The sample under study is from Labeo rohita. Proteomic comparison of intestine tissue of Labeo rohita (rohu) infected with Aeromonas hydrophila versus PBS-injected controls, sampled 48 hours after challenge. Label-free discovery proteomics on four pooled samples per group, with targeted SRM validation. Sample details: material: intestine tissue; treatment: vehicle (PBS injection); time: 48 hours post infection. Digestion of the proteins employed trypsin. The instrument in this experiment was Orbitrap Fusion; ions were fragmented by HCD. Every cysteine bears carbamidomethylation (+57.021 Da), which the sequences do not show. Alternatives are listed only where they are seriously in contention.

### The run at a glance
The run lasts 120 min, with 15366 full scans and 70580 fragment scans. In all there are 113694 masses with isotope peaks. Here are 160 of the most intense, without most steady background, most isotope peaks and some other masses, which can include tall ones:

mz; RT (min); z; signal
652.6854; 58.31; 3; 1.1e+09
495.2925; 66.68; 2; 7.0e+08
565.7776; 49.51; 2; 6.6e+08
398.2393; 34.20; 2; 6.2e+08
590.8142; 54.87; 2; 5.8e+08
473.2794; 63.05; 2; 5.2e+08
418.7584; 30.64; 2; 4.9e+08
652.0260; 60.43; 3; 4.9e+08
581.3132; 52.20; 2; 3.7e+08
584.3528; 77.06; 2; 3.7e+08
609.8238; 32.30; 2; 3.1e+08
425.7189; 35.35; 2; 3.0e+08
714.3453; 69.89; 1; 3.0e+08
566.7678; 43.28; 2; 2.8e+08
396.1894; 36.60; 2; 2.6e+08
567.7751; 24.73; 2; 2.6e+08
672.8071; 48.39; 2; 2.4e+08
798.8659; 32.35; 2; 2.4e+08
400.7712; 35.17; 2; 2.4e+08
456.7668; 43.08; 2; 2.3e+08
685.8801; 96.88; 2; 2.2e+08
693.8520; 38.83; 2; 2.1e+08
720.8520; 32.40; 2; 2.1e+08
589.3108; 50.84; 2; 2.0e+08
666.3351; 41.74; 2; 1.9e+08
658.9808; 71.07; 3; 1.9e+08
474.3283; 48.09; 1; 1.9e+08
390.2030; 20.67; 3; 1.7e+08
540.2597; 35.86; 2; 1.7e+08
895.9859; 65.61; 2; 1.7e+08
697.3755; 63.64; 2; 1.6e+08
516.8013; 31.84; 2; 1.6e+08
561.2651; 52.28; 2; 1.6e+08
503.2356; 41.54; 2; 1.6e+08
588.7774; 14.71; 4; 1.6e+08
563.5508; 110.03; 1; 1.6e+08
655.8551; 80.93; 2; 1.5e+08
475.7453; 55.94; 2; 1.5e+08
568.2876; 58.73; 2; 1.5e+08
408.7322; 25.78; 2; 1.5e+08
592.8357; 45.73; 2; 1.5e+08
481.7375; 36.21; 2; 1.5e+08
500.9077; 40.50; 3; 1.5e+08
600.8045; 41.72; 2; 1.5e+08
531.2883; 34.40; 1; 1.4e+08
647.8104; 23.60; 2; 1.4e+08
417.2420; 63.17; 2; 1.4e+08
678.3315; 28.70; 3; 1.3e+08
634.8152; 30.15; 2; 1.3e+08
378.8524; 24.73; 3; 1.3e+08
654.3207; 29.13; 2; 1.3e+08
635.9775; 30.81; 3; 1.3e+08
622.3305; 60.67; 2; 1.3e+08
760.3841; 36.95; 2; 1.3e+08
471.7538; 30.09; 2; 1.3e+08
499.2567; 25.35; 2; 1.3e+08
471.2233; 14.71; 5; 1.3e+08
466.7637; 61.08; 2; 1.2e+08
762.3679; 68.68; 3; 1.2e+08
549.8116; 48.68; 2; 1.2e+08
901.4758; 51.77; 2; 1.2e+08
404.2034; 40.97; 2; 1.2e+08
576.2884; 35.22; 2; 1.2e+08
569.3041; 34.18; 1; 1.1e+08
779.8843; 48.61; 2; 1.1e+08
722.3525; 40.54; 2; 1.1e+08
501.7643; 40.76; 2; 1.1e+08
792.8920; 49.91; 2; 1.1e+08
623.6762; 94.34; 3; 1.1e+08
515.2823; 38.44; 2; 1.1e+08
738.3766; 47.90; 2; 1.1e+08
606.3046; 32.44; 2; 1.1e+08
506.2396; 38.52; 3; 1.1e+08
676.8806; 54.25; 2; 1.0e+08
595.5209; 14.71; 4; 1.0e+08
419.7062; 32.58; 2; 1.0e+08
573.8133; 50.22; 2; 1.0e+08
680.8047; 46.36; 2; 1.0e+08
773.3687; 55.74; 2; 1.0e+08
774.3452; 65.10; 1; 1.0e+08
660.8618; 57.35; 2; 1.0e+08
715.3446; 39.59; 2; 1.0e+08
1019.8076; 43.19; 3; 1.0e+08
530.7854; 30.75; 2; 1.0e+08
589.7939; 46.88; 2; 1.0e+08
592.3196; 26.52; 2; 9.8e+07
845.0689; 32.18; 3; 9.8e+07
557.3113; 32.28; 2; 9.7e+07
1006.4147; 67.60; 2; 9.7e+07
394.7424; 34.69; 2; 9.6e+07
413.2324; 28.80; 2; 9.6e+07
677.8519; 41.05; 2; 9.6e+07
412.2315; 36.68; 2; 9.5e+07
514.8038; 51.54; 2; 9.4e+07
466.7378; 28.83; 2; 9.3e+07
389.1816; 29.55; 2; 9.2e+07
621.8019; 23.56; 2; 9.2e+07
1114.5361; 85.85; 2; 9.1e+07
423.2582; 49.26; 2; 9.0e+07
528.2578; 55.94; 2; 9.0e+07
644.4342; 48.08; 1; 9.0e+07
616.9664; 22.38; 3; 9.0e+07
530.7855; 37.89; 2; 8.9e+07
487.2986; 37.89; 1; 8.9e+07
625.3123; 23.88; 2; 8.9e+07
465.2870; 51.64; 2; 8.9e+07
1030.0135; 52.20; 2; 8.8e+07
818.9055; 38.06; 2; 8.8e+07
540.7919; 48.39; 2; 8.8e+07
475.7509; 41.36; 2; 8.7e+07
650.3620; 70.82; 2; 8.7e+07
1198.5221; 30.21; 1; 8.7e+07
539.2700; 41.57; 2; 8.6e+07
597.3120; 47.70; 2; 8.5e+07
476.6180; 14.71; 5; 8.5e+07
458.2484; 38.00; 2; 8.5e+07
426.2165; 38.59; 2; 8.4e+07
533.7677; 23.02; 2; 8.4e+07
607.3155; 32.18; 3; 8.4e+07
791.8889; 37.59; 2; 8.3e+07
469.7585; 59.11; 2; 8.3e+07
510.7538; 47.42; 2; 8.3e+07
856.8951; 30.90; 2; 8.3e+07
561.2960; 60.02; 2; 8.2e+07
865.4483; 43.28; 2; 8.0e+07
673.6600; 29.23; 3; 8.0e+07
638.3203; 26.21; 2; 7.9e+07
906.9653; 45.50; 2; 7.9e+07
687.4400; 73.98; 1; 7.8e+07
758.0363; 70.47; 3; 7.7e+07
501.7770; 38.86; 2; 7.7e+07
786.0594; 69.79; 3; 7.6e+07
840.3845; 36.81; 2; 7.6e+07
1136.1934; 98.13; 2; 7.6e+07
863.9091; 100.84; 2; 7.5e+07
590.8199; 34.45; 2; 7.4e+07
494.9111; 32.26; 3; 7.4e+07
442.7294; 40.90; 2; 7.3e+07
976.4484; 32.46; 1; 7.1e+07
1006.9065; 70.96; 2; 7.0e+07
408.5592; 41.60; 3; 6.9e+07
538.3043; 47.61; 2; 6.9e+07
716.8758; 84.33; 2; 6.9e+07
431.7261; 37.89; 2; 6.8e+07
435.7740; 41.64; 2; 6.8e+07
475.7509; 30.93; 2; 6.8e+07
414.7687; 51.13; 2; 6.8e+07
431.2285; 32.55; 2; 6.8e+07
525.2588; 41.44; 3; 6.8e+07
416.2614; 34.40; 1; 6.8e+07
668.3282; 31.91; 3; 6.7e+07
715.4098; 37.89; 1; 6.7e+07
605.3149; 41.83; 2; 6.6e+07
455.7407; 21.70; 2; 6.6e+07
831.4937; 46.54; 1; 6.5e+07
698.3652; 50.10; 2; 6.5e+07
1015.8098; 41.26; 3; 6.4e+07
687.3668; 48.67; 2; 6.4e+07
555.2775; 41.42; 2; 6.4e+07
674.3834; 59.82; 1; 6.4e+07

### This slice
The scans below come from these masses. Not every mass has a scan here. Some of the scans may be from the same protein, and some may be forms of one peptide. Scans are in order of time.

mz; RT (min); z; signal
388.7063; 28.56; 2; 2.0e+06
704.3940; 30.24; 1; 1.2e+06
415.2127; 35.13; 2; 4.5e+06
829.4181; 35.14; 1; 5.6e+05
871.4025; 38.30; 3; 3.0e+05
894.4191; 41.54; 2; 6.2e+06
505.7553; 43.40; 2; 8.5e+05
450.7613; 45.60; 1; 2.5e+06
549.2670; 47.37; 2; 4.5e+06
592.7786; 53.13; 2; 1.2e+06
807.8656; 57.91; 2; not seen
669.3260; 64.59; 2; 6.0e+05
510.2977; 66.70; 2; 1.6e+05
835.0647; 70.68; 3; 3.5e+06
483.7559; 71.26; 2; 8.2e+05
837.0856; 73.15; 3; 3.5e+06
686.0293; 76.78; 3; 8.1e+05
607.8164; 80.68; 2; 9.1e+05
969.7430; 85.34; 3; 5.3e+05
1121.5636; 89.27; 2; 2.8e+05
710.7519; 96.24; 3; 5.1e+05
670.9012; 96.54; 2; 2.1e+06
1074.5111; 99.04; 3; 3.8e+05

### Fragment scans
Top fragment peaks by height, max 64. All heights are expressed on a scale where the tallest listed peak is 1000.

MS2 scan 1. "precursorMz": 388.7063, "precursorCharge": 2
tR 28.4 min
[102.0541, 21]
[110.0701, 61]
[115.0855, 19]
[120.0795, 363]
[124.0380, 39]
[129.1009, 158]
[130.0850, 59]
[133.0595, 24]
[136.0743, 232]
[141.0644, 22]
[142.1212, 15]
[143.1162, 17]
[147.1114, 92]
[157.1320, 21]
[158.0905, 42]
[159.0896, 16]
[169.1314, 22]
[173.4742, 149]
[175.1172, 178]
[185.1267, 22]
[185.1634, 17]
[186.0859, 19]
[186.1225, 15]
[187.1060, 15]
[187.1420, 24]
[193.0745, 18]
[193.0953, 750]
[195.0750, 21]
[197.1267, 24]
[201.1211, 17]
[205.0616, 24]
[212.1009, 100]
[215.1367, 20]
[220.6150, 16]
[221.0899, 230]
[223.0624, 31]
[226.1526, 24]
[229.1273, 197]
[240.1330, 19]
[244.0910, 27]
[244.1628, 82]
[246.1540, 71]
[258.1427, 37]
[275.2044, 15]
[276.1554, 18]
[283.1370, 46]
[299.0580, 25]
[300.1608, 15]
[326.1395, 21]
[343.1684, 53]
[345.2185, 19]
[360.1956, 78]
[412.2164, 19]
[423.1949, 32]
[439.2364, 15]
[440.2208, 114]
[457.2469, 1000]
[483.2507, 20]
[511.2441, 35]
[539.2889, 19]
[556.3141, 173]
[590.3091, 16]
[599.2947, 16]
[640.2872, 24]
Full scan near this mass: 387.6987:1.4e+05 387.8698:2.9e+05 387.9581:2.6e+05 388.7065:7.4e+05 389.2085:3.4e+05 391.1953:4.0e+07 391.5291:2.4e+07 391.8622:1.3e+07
Sequence: GYVPNAR
Posterior probability: 0.99
Explained peaks: 175.1172 = y1, 246.1540 = y2, 360.1956 = y3, 457.2469 = y4, 229.1273 = y4 2+, 556.3141 = y5, 221.0899 = b2, 158.0905 = y1-NH3, 343.1684 = y3-NH3, 439.2364 = y4-H2O, 440.2208 = y4-NH3, 220.6150 = y4-NH3 2+, 539.2889 = y5-NH3, 193.0953 = a2, 169.1314 = internal VP-CO, 186.0859 = internal NA, 197.1267 = internal VP, 212.1009 = internal PN, 283.1370 = internal PNA, 136.0743 = immonium Y

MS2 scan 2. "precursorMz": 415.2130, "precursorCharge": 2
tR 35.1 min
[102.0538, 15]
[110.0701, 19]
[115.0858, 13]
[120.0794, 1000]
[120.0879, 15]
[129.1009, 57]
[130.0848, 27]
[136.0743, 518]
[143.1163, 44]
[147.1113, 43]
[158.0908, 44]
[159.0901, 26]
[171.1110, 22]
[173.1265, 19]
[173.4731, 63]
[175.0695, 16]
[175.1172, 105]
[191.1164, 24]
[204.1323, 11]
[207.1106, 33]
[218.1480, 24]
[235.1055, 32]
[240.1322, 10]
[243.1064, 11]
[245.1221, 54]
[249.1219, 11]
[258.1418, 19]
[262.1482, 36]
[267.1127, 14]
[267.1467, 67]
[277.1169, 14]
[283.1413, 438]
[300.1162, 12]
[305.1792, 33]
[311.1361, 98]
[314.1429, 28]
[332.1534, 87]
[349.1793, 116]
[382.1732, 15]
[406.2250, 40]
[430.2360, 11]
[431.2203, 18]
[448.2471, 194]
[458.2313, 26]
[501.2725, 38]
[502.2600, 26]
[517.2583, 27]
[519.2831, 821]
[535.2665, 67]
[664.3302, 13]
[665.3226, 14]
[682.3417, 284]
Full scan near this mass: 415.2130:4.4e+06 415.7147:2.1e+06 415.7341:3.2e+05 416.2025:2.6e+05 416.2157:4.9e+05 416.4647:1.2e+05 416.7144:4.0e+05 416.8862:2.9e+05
Sequence: FYAVSSR
Posterior probability: 0.99
Explained peaks: 175.1172 = y1, 262.1482 = y2, 349.1793 = y3, 448.2471 = y4, 519.2831 = y5, 682.3417 = y6, 311.1361 = b2, 382.1732 = b3, 158.0908 = y1-NH3, 245.1221 = y2-NH3, 332.1534 = y3-NH3, 430.2360 = y4-H2O, 431.2203 = y4-NH3, 501.2725 = y5-H2O, 502.2600 = y5-NH3, 664.3302 = y6-H2O, 665.3226 = y6-NH3, 283.1413 = a2, 143.1163 = internal AV-CO, 171.1110 = internal AV, 175.0695 = internal SS, 207.1106 = internal YA-CO, 235.1055 = internal YA, 240.1322 = internal AVS-H2O, 258.1418 = internal AVS, 120.0794 = immonium F, 136.0743 = immonium Y

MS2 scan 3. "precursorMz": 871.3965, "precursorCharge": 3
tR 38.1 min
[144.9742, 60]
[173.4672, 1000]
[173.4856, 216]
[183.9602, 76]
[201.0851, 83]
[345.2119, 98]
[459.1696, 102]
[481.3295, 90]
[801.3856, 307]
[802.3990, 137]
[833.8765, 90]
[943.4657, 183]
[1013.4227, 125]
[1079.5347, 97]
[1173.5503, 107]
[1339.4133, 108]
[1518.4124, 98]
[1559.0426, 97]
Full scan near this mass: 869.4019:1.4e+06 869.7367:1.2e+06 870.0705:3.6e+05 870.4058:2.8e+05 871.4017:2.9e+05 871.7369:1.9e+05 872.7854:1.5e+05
Sequence: AEEEPKAEEPAQ[Deamidated]ETEAAPTEEPTK
Posterior probability: 0.85
Other possibilities: AEEEPKAEEPAQETEAAPTEEPTK at M+1 (confidence 0.05)
Explained peaks, assuming the first: 345.2119 = y3, 801.3856 = y7, 943.4657 = y9, 1173.5503 = y11, 201.0851 = b2, 459.1696 = b4, 1013.4227 = b9

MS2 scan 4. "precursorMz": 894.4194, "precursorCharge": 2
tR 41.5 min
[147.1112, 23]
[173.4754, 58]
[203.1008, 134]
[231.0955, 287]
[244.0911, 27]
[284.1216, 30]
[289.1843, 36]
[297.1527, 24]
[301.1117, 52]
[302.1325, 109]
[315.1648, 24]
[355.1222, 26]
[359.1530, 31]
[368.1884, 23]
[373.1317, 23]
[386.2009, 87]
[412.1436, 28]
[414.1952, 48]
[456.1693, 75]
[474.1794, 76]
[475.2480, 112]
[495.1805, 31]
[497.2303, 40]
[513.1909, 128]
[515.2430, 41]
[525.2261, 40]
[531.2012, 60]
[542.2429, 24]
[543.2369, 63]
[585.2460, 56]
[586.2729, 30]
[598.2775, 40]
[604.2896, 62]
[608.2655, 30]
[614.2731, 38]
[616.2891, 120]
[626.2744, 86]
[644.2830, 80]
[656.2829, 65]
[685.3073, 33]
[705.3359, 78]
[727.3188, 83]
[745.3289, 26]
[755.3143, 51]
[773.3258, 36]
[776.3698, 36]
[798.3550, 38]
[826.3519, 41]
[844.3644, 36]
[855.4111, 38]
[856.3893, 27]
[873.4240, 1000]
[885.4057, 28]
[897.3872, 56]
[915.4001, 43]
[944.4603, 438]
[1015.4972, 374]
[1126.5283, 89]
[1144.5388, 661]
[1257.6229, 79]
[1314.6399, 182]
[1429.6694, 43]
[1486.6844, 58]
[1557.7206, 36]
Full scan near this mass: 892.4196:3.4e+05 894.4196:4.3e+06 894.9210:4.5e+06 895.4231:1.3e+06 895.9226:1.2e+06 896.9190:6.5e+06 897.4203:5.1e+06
Sequence: TEAGDGIEAAPATEGEAAK
Posterior probability: 0.99
Explained peaks: 147.1112 = y1, 289.1843 = y3, 475.2480 = y5, 604.2896 = y6, 705.3359 = y7, 776.3698 = y8, 873.4240 = y9, 944.4603 = y10, 1015.4972 = y11, 1144.5388 = y12, 1257.6229 = y13, 1314.6399 = y14, 1429.6694 = y15, 1486.6844 = y16, 1557.7206 = y17, 231.0955 = b2, 302.1325 = b3, 359.1530 = b4, 474.1794 = b5, 531.2012 = b6, 644.2830 = b7, 773.3258 = b8, 844.3644 = b9, 915.4001 = b10, 586.2729 = y6-H2O, 855.4111 = y9-H2O, 1126.5283 = y12-H2O, 284.1216 = b3-H2O, 456.1693 = b5-H2O, 513.1909 = b6-H2O, 626.2744 = b7-H2O, 755.3143 = b8-H2O, 826.3519 = b9-H2O, 897.3872 = b10-H2O, 203.1008 = a2, 616.2891 = a7, 745.3289 = a8, 885.4057 = prec-H2O 2+, 244.0911 = internal AGD, 301.1117 = internal AGDG, 373.1317 = internal EAGD, 585.2460 = internal PATEGE

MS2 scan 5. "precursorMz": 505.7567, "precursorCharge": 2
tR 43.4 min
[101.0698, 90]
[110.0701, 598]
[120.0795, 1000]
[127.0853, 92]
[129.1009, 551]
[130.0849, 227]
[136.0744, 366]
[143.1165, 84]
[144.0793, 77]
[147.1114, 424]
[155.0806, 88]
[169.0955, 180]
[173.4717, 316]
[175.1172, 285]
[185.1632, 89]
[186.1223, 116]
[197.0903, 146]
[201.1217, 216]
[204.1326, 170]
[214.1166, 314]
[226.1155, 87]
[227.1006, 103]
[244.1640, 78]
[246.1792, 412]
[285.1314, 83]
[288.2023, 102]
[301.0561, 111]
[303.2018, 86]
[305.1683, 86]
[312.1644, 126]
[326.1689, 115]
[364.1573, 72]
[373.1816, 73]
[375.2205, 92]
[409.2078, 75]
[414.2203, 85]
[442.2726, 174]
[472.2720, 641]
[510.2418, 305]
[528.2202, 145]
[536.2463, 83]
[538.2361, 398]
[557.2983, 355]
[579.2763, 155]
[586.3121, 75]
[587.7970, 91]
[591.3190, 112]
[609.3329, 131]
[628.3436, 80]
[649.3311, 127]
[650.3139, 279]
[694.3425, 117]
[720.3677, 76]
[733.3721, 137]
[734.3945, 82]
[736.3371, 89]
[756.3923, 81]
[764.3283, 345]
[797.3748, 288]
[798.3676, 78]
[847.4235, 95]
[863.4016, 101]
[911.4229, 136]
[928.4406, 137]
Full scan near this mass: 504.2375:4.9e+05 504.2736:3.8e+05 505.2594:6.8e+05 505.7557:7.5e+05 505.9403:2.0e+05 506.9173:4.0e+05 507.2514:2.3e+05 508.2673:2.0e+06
Sequence: VNFAM[Oxidation]EVGK
Posterior probability: 0.90
Explained peaks: 147.1114 = y1, 204.1326 = y2, 303.2018 = y3, 579.2763 = y5, 650.3139 = y6, 797.3748 = y7, 911.4229 = y8, 214.1166 = b2, 129.1009 = y1-H2O, 130.0849 = y1-NH3, 586.3121 = y6-CH4SO, 847.4235 = y8-CH4SO, 197.0903 = b2-NH3, 186.1223 = a2, 120.0795 = immonium F

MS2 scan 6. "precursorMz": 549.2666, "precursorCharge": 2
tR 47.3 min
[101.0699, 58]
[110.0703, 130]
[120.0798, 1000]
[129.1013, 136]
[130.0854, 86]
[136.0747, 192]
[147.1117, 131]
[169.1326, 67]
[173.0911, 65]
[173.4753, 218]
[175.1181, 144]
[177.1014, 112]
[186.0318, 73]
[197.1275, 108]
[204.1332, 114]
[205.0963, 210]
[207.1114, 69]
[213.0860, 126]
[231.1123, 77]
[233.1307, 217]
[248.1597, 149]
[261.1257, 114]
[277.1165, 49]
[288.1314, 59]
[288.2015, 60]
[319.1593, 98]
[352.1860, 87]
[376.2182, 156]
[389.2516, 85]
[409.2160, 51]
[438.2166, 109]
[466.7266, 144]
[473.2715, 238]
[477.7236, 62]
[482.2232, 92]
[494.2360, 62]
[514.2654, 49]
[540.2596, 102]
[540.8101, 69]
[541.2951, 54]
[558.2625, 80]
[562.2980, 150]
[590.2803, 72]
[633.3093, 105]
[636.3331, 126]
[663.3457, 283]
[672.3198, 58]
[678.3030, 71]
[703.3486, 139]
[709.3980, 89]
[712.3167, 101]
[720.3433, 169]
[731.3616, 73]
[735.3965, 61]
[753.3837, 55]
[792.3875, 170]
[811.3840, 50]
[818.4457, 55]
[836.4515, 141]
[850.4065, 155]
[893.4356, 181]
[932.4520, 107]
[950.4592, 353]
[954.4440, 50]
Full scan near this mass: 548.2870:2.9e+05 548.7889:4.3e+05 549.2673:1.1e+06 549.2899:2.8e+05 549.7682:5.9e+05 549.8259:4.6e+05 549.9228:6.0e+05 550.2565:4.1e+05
Sequence: FGTETWGATK
Posterior probability: 0.99
Explained peaks: 147.1117 = y1, 248.1597 = y2, 376.2182 = y4, 562.2980 = y5, 663.3457 = y6, 792.3875 = y7, 893.4356 = y8, 950.4592 = y9, 205.0963 = b2, 129.1013 = y1-H2O, 130.0854 = y1-NH3, 438.2166 = y8-H2O 2+, 932.4520 = y9-H2O, 466.7266 = y9-H2O 2+, 288.1314 = b3-H2O, 177.1014 = a2, 540.2596 = prec-H2O 2+, 173.0911 = internal AT, 120.0798 = immonium F

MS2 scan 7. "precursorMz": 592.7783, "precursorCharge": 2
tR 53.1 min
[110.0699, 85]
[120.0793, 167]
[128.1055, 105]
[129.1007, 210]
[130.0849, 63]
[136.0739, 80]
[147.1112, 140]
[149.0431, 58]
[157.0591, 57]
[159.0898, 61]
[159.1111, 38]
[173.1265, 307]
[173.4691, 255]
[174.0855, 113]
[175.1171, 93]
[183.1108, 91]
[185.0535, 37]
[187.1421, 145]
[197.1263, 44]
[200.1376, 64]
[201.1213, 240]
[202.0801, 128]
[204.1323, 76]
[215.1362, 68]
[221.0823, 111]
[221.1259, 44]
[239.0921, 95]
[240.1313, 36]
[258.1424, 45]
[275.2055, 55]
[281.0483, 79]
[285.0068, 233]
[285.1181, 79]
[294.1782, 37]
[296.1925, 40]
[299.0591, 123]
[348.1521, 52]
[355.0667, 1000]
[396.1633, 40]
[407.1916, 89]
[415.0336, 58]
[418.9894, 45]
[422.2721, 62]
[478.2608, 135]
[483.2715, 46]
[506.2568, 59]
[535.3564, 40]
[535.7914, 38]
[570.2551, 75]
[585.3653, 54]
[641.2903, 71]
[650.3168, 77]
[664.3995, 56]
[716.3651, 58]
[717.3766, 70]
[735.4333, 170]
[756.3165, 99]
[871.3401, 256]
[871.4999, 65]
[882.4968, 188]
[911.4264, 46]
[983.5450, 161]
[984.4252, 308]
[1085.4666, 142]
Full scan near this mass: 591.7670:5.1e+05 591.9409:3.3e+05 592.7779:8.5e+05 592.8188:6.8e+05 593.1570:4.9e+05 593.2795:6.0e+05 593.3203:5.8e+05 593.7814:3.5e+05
Sequence: VTLDDAYMEK
Posterior probability: 0.99
Explained peaks: 147.1112 = y1, 407.1916 = y3, 570.2551 = y4, 641.2903 = y5, 756.3165 = y6, 871.3401 = y7, 984.4252 = y8, 1085.4666 = y9, 201.1213 = b2, 129.1007 = y1-H2O, 130.0849 = y1-NH3, 258.1424 = y2-H2O, 183.1108 = b2-H2O, 296.1925 = b3-H2O, 173.1265 = a2, 136.0739 = immonium Y
Probable co-eluting peptide: NSTFAEIFKK/2 at m/z 592.82, with 202.0801 = b2, 275.2055 = y2, 422.2721 = y3, 535.3564 = y4, 664.3995 = y5, 735.4333 = y6, 882.4968 = y7, 983.5450 = y8

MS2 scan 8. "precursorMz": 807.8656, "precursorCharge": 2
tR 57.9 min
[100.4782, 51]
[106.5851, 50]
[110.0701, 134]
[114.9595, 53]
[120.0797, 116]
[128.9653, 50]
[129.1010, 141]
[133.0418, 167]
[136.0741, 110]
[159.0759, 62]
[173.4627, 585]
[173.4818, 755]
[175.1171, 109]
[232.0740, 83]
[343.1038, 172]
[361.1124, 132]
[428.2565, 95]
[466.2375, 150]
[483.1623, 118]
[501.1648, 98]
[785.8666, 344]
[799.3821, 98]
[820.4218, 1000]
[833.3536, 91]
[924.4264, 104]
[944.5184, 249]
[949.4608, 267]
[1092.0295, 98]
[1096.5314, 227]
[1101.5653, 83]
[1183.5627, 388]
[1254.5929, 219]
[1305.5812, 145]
Sequence: EACASFEPGSIQYR
Posterior probability: 0.99
Explained peaks: 175.1171 = y1, 466.2375 = y3, 820.4218 = y7, 949.4608 = y8, 1096.5314 = y9, 1183.5627 = y10, 1254.5929 = y11, 361.1124 = b3, 343.1038 = b3-H2O, 501.1648 = b5-H2O, 159.0759 = internal AS, 232.0740 = internal AC, 120.0797 = immonium F, 133.0418 = immonium C(cam), 136.0741 = immonium Y

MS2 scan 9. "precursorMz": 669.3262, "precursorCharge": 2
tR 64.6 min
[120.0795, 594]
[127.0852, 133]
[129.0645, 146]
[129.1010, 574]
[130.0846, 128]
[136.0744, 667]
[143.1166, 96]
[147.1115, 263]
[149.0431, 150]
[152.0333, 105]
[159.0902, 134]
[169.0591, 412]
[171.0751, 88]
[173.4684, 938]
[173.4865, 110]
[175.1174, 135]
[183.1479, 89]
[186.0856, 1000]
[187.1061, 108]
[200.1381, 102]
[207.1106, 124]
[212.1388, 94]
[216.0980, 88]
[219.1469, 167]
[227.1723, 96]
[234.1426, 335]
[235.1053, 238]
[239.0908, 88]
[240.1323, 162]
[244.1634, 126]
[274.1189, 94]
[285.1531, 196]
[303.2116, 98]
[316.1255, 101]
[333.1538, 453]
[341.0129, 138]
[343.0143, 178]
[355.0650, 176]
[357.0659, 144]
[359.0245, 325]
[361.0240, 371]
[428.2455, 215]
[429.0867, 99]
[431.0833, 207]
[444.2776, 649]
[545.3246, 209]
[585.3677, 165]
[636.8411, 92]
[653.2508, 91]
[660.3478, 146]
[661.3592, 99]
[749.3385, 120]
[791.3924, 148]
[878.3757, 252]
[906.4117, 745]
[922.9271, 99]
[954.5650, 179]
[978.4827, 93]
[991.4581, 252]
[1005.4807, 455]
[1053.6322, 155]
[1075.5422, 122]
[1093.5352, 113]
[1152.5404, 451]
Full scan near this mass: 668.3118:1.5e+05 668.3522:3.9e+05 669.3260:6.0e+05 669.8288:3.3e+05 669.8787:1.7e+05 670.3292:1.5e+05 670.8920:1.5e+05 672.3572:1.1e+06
Sequence: GQFVDMDTPLSK
Posterior probability: 0.99
Explained peaks: 147.1115 = y1, 234.1426 = y2, 444.2776 = y4, 545.3246 = y5, 660.3478 = y6, 791.3924 = y7, 906.4117 = y8, 1005.4807 = y9, 1152.5404 = y10, 186.0856 = b2, 333.1538 = b3, 129.1010 = y1-H2O, 130.0846 = y1-NH3, 169.0591 = b2-NH3, 316.1255 = b3-NH3, 120.0795 = immonium F

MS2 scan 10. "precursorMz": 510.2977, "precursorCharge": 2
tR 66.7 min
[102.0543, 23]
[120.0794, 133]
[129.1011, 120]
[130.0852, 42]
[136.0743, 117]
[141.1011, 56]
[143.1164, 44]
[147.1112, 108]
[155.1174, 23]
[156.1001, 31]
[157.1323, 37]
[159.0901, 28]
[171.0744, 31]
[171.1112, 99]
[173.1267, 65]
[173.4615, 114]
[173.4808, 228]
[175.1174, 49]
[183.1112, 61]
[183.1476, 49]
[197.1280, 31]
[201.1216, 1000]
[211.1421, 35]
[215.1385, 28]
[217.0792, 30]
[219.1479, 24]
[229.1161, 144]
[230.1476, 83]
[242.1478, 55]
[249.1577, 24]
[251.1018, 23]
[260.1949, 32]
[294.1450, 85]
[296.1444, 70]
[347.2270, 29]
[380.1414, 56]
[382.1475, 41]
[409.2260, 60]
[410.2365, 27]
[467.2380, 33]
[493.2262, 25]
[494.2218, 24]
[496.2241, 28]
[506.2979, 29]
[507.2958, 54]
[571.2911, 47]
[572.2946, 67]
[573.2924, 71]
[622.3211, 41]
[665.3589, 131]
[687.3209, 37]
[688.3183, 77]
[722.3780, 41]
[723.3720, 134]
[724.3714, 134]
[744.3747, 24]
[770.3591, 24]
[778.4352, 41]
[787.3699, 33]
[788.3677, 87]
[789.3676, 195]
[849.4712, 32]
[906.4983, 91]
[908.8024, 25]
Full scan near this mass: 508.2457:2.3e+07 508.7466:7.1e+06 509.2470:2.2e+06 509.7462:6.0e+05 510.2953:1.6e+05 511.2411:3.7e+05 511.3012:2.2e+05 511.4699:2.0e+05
Sequence: LGAIGNFLSK
Posterior probability: 0.98
Explained peaks: 147.1112 = y1, 347.2270 = y3, 665.3589 = y6, 778.4352 = y7, 849.4712 = y8, 906.4983 = y9, 171.1112 = b2, 242.1478 = b3, 129.1011 = y1-H2O, 130.0852 = y1-NH3, 143.1164 = a2, 120.0794 = immonium F

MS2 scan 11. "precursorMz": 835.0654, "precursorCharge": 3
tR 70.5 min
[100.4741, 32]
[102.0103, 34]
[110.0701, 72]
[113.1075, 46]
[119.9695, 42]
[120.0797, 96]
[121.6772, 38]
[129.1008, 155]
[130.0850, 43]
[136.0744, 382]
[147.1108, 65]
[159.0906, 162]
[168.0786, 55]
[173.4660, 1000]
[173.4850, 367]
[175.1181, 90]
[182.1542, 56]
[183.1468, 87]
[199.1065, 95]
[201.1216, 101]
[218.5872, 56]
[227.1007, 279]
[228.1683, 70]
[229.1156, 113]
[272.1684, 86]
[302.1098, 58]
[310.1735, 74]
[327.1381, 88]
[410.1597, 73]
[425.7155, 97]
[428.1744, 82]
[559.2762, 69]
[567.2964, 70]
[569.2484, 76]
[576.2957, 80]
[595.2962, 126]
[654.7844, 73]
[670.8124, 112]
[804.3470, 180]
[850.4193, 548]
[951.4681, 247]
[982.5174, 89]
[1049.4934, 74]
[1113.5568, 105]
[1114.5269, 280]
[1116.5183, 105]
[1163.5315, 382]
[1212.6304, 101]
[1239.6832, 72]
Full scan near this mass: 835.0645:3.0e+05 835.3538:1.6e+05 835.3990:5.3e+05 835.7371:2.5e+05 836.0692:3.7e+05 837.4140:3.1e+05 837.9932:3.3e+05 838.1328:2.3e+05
Sequence: GTWIHPEIDNPEYTPDNTIYK
Posterior probability: 0.90
Explained peaks: 147.1108 = y1, 310.1735 = y2, 850.4193 = y7, 425.7155 = y7 2+, 951.4681 = y8, 1114.5269 = y9, 670.8124 = y11 2+, 595.2962 = b5, 1049.4934 = b9, 1163.5315 = b10, 129.1008 = y1-H2O, 130.0850 = y1-NH3, 327.1381 = b3-H2O, 567.2964 = a5, 428.1744 = internal TPDN, 569.2484 = internal PEIDN, 110.0701 = immonium H, 136.0744 = immonium Y, 159.0906 = immonium W

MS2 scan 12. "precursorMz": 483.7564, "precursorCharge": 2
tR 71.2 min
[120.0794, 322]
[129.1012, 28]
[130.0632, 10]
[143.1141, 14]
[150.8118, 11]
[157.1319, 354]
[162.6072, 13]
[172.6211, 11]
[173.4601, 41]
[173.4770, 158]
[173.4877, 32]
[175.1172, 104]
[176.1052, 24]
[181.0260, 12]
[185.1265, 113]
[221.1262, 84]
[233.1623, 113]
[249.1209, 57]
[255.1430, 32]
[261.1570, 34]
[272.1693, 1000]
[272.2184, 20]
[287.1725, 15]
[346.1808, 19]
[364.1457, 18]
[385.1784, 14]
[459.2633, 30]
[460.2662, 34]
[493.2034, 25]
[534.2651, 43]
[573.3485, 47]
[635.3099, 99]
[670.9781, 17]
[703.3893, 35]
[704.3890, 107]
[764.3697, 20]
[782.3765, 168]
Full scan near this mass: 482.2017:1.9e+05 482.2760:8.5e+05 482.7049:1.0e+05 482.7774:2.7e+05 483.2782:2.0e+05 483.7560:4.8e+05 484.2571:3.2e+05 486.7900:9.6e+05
Sequence: ALFTFDPR
Posterior probability: 0.99
Explained peaks: 175.1172 = y1, 272.1693 = y2, 534.2651 = y4, 635.3099 = y5, 782.3765 = y6, 185.1265 = b2, 255.1430 = y2-NH3, 764.3697 = y6-H2O, 157.1319 = a2, 221.1262 = internal FT-CO, 233.1623 = internal LF-CO, 249.1209 = internal FT, 261.1570 = internal LF, 364.1457 = internal TFD, 120.0794 = immonium F

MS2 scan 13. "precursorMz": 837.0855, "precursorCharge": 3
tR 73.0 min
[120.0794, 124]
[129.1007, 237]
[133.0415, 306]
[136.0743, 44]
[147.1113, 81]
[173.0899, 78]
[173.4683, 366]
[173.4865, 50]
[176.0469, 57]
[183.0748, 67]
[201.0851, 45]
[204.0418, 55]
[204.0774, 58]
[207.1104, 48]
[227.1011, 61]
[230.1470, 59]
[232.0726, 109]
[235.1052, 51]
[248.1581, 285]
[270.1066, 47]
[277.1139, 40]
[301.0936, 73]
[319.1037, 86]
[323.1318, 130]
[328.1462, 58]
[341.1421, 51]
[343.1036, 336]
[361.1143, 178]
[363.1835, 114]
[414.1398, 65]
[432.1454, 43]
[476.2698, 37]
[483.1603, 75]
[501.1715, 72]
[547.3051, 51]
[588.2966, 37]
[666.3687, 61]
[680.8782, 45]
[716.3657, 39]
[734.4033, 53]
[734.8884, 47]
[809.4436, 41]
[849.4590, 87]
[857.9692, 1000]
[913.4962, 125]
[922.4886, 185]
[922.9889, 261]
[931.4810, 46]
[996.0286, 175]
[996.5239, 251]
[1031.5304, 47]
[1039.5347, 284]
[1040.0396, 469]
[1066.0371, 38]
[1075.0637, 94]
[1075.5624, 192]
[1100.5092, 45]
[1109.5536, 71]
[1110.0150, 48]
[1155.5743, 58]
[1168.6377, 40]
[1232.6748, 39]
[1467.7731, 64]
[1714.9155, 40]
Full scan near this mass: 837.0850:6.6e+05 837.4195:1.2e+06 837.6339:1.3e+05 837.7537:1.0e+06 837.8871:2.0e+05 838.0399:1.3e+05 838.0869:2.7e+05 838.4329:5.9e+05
Sequence: EACASFEPGSIQYRPVGIALDTK
Posterior probability: 0.99
Explained peaks: 147.1113 = y1, 248.1581 = y2, 363.1835 = y3, 476.2698 = y4, 547.3051 = y5, 1232.6748 = y11, 680.8782 = y12 2+, 809.4436 = y15 2+, 1714.9155 = y16, 857.9692 = y16 2+, 922.4886 = y17 2+, 996.0286 = y18 2+, 1039.5347 = y19 2+, 1075.0637 = y20 2+, 201.0851 = b2, 361.1143 = b3, 432.1454 = b4, 129.1007 = y1-H2O, 230.1470 = y2-H2O, 849.4590 = y16-NH3 2+, 913.4962 = y17-H2O 2+, 183.0748 = b2-H2O, 343.1036 = b3-H2O, 414.1398 = b4-H2O, 501.1715 = b5-H2O, 173.0899 = a2, 204.0774 = internal AC-CO, 207.1104 = internal SF-CO, 227.1011 = internal EP, 232.0726 = internal AC, 235.1052 = internal SF, 277.1139 = internal FE, 301.0936 = internal CAS-H2O, 319.1037 = internal CAS, 120.0794 = immonium F, 133.0415 = immonium C(cam), 136.0743 = immonium Y, 922.9889 = y17 2+ isotope, 996.5239 = y18 2+ isotope, 1040.0396 = y19 2+ isotope, 1075.5624 = y20 2+ isotope

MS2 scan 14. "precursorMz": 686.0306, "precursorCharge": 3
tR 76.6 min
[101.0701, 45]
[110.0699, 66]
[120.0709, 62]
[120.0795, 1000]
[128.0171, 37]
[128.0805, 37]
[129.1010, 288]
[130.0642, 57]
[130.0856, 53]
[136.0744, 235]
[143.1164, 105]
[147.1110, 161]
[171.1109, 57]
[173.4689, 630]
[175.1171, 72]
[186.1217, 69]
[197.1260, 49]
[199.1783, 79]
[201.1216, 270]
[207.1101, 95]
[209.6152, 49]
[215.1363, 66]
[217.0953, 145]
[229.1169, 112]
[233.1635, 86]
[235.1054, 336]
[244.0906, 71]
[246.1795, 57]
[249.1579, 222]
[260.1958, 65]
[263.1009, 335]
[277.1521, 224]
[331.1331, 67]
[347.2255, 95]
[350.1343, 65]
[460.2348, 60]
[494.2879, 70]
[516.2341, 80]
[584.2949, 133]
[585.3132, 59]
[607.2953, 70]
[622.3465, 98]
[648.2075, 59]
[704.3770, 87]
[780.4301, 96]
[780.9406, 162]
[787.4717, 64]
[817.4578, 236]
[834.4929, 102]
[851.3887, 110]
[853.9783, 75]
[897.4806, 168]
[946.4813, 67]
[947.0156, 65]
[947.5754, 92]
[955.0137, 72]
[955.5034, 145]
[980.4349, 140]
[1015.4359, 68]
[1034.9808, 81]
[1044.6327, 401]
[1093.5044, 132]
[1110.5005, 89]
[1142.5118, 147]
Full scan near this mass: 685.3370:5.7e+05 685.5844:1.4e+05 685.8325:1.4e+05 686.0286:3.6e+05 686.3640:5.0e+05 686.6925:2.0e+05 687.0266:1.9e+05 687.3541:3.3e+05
Sequence: FDSFSNEGKPLVIQFTVK
Posterior probability: 0.99
Explained peaks: 147.1110 = y1, 246.1795 = y2, 347.2255 = y3, 494.2879 = y4, 622.3465 = y5, 834.4929 = y7, 947.5754 = y8, 1044.6327 = y9, 780.4301 = y14 2+, 853.9783 = y15 2+, 897.4806 = y16 2+, 955.0137 = y17 2+, 263.1009 = b2, 350.1343 = b3, 955.5034 = b17 2+, 129.1010 = y1-H2O, 130.0856 = y1-NH3, 817.4578 = y7-NH3, 946.4813 = b17-H2O 2+, 235.1054 = a2, 186.1217 = internal GK, 201.1216 = internal TV, 244.0906 = internal NE, 101.0701 = immonium Q, 120.0795 = immonium F

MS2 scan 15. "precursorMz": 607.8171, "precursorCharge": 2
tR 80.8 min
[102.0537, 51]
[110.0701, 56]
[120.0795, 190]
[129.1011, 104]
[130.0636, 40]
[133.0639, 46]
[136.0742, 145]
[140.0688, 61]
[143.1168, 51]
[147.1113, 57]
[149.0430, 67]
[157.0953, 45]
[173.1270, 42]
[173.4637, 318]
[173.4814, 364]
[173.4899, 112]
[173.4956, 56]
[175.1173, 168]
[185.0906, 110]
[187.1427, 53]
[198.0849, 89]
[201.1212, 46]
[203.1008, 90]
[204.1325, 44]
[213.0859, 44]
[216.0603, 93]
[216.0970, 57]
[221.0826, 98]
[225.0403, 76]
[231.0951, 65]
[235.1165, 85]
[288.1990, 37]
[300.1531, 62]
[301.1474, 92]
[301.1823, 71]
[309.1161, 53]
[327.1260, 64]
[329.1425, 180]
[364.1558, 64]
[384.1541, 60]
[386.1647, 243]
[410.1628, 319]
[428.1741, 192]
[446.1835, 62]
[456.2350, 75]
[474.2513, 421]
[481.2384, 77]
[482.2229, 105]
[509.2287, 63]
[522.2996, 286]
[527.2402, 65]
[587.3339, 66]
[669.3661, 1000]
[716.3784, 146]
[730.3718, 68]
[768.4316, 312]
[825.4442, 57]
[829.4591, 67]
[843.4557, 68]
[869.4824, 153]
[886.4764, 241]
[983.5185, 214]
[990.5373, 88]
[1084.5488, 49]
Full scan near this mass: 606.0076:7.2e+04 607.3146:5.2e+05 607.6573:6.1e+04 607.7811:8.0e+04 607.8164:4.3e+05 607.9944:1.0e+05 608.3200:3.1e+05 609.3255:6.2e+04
Sequence: [Carbamyl]-GDLGIEIPTEK
Posterior probability: 0.85
Explained peaks: 147.1113 = y1, 474.2513 = y4, 587.3339 = y5, 716.3784 = y6, 829.4591 = y7, 886.4764 = y8, 216.0603 = b2, 329.1425 = b3, 386.1647 = b4, 129.1011 = y1-H2O, 481.2384 = b5-H2O, 301.1474 = a3, 300.1531 = internal GIE, 102.0537 = immonium E
Probable co-eluting peptide: ETNTVFSFLR/2 at m/z 607.31, with 175.1173 = y1, 231.0951 = b2, 288.1990 = y2, 446.1835 = b4, 522.2996 = y4, 669.3661 = y5, 768.4316 = y6, 869.4824 = y7, 983.5185 = y8

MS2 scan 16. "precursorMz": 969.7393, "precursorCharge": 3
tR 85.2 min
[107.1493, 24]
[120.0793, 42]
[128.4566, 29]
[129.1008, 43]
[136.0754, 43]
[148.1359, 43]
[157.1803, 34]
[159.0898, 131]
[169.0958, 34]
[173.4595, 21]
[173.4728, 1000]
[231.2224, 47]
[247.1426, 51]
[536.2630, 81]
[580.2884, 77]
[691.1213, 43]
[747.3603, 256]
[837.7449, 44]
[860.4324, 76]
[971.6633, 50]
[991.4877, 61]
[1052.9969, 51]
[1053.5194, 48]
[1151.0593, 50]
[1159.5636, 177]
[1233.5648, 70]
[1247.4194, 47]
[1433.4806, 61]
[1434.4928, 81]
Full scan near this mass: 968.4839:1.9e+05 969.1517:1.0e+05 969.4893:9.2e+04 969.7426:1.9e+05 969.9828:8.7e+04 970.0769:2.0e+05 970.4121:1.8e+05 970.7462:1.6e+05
Sequence: KPDDWDEDMDGEWEPAMIPNPEYK
Posterior probability: 0.60
Explained peaks: 536.2630 = y4, 747.3603 = y6, 860.4324 = y7, 991.4877 = y8, 1159.5636 = y10, 580.2884 = y10 2+, 1247.4194 = b10, 1433.4806 = b12, 129.1008 = y1-H2O, 136.0754 = immonium Y, 159.0898 = immonium W, 1434.4928 = b12 isotope

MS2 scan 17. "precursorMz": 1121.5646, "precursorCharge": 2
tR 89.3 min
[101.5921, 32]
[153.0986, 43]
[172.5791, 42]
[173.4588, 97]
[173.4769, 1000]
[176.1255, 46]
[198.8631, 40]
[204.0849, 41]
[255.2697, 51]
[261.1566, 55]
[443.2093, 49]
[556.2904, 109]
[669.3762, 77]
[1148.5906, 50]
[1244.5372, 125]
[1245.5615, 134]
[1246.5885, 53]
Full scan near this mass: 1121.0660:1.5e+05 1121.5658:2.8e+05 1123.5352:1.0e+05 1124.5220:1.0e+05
Sequence: DVVEILLSQPNCELNQQNK at M+1
Posterior probability: 0.40
Other possibilities: DVVEILLSQPN[Deamidated]CELNQQNK (confidence 0.05); DVVEILLSQPNCELN[Deamidated]QQNK (confidence 0.05)
Explained peaks, assuming the first: 261.1566 = y2, 443.2093 = b4, 556.2904 = b5, 669.3762 = b6

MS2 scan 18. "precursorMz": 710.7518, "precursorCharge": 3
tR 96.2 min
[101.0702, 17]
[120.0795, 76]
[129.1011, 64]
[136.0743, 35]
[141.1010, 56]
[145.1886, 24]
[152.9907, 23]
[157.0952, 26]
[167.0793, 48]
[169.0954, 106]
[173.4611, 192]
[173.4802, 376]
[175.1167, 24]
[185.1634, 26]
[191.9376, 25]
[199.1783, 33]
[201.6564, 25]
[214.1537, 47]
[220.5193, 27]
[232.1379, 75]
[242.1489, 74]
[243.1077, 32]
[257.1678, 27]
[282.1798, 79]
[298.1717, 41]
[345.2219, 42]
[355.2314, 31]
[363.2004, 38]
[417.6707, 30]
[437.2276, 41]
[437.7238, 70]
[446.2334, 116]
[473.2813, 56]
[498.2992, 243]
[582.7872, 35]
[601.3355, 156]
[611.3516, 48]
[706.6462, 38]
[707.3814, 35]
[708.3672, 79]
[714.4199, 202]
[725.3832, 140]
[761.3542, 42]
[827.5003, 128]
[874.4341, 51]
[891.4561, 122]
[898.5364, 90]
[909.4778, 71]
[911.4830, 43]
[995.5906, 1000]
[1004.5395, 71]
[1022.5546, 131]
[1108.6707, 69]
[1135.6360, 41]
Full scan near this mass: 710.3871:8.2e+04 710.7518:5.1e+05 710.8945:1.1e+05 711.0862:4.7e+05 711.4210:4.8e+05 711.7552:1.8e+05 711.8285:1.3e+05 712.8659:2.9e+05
Sequence: QIIQQNP[Oxidation]ALLPALLQQLGR
Posterior probability: 0.75
Explained peaks: 175.1167 = y1, 232.1379 = y2, 345.2219 = y3, 473.2813 = y4, 601.3355 = y5, 714.4199 = y6, 827.5003 = y7, 898.5364 = y8, 995.5906 = y9, 498.2992 = y9 2+, 1108.6707 = y10, 242.1489 = b2, 355.2314 = b3, 611.3516 = b5, 725.3832 = b6, 909.4778 = b8, 1022.5546 = b9, 1135.6360 = b10, 707.3814 = b6-H2O, 708.3672 = b6-NH3, 891.4561 = b8-H2O, 1004.5395 = b9-H2O, 101.0702 = a1, 214.1537 = a2, 141.1010 = internal PA-CO, 169.0954 = internal PA, 243.1077 = internal QN, 282.1798 = internal LPA, 298.1717 = internal P[Oxidation]AL

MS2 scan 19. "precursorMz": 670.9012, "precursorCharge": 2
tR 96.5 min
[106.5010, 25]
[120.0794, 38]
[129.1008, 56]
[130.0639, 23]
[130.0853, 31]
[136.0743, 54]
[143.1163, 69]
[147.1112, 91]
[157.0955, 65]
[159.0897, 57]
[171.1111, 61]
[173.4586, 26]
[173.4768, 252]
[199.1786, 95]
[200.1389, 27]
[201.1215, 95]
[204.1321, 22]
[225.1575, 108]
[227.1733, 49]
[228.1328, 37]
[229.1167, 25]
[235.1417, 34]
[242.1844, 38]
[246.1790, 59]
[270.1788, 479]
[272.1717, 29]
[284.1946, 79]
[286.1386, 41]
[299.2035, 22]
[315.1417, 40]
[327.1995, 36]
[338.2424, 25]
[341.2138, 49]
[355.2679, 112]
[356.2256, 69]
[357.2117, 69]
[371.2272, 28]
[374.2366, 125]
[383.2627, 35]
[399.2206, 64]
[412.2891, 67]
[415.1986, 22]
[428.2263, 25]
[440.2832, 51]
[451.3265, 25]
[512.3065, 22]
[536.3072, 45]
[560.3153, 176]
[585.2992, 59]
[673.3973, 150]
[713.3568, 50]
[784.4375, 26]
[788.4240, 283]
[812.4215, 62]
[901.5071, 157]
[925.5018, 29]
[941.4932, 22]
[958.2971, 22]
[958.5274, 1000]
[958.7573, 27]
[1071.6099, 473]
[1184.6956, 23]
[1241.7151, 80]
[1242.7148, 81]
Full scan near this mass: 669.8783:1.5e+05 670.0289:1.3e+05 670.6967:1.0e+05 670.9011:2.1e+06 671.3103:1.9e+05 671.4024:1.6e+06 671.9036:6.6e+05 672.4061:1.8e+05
Sequence: VGILGLDLWQVK
Posterior probability: 0.99
Explained peaks: 147.1112 = y1, 246.1790 = y2, 374.2366 = y3, 560.3153 = y4, 673.3973 = y5, 788.4240 = y6, 901.5071 = y7, 958.5274 = y8, 1071.6099 = y9, 536.3072 = y9 2+, 1184.6956 = y10, 1241.7151 = y11, 157.0955 = b2, 270.1788 = b3, 383.2627 = b4, 440.2832 = b5, 130.0853 = y1-NH3, 356.2256 = y3-H2O, 357.2117 = y3-NH3, 941.4932 = y8-NH3, 129.1008 = a2, 242.1844 = a3, 355.2679 = a4, 412.2891 = a5, 143.1163 = internal GI-CO, 171.1111 = internal GI, 199.1786 = internal IL-CO, 200.1389 = internal QV-CO, 201.1215 = internal LD-CO, 227.1733 = internal IL, 228.1328 = internal QV, 229.1167 = internal LD, 284.1946 = internal GIL, 286.1386 = internal GLD, 315.1417 = internal WQ, 341.2138 = internal GILG, 399.2206 = internal LGLD, 428.2263 = internal LWQ, 159.0897 = immonium W, 1242.7148 = y11 isotope

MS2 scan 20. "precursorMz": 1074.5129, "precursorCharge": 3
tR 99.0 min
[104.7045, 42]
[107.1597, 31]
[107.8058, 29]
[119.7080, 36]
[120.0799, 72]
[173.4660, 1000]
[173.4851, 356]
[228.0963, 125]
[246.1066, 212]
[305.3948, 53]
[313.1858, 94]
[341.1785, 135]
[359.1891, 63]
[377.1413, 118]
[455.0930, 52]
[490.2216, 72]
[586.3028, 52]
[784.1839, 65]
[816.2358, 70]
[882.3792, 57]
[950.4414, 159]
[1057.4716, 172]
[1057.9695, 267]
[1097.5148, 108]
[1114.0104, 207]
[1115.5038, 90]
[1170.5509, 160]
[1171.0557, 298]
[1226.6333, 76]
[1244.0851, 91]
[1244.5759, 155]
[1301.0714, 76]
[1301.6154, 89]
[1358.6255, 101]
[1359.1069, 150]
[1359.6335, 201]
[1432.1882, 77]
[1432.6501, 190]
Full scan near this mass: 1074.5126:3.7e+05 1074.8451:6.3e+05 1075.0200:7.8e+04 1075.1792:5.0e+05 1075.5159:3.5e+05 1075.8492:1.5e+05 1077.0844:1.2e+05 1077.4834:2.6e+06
Sequence: SGTIFDNFLITDDVEEAEKFGTETWGATK
Posterior probability: 0.90
Explained peaks: 950.4414 = y9, 1097.5148 = y10, 1057.4716 = y19 2+, 1114.0104 = y20 2+, 1170.5509 = y21 2+, 1244.0851 = y22 2+, 1358.6255 = y24 2+, 246.1066 = b3, 359.1891 = b4, 882.3792 = b8, 228.0963 = b3-H2O, 341.1785 = b4-H2O, 377.1413 = internal FDN, 490.2216 = internal IFDN, 120.0799 = immonium F, 1057.9695 = y19 2+ isotope, 1171.0557 = y21 2+ isotope, 1244.5759 = y22 2+ isotope

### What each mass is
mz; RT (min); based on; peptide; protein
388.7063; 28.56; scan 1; GYVPNAR; Maltase (A0A498P211)
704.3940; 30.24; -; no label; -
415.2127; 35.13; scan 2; FYAVSSR; Calreticulin (A0A498MMJ7)
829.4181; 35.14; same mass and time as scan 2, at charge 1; FYAVSSR; Calreticulin (A0A498MMJ7)
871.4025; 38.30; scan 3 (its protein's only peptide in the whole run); AEEEPKAEEPAQ[Deamidated]ETEAAPTEEPTK; MARCKS-related-like protein (A0A498LVW9) (rests on one peptide)
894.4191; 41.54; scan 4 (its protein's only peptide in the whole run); TEAGDGIEAAPATEGEAAK; MARCKS-related-like protein (A0A498LVW9) (rests on one peptide)
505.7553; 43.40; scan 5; VNFAM[Oxidation]EVGK; Pyruvate kinase (A0ABQ8LST0)
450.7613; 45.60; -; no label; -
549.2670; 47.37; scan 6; FGTETWGATK; Calreticulin (A0A498MMJ7)
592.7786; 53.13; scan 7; VTLDDAYMEK; Pyruvate kinase (A0ABQ8LST0)
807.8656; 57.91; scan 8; EACASFEPGSIQYR; Pyruvate kinase (A0ABQ8LST0)
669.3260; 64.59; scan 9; GQFVDMDTPLSK; a variant or close relative of Maltase (A0A498P211)
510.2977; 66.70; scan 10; LGAIGNFLSK; RNA helicase (A0A498MI27)
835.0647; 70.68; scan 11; GTWIHPEIDNPEYTPDNTIYK; Calreticulin (A0A498MMJ7)
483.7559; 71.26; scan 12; ALFTFDPR; Osteoclast-stimulating factor 1 (A0A498MRW3)
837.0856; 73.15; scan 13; EACASFEPGSIQYRPVGIALDTK; Pyruvate kinase (A0ABQ8LST0)
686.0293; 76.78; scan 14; FDSFSNEGKPLVIQFTVK; Calreticulin (A0A498MMJ7)
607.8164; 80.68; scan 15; [Carbamyl]-GDLGIEIPTEK; Pyruvate kinase (A0ABQ8LST0)
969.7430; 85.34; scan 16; KPDDWDEDMDGEWEPAMIPNPEYK (uncertain); Calreticulin (A0A498MMJ7), if the peptide is right
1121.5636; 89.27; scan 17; DVVEILLSQPNCELNQQNK at M+1 (only a guess); Osteoclast-stimulating factor 1 (A0A498MRW3), if the peptide is right
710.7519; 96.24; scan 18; QIIQQNP[Oxidation]ALLPALLQQLGR (uncertain); Calreticulin (A0A498MMJ7), if the peptide is right
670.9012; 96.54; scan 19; VGILGLDLWQVK; Calreticulin (A0A498MMJ7)
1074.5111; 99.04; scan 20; SGTIFDNFLITDDVEEAEKFGTETWGATK; Calreticulin (A0A498MMJ7)

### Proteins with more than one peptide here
- Scans 1 and 9: 2 peptides of Maltase (ROHU_001306, A0A498P211) or of its close relatives.
- Scans 2, 6, 11, 14, 19 and 20: 6 peptides of Calreticulin (ROHU_007000, A0A498MMJ7). These scans cover residues 74-98, 287-307 and 311-351 of its 752 residues. Scans 16 and 18 may belong here too.
- Scans 3 and 4: 2 peptides of MARCKS-related-like protein (ROHU_035256, A0A498LVW9). These scans cover residues 62-80 and 172-195 of its 219 residues.
- Scans 5, 7, 8, 13 and 15: 5 peptides of Pyruvate kinase (H4Q32_013535, A0ABQ8LST0). These scans cover residues 270-292, 319-328, 435-445 and 630-638 of its 671 residues.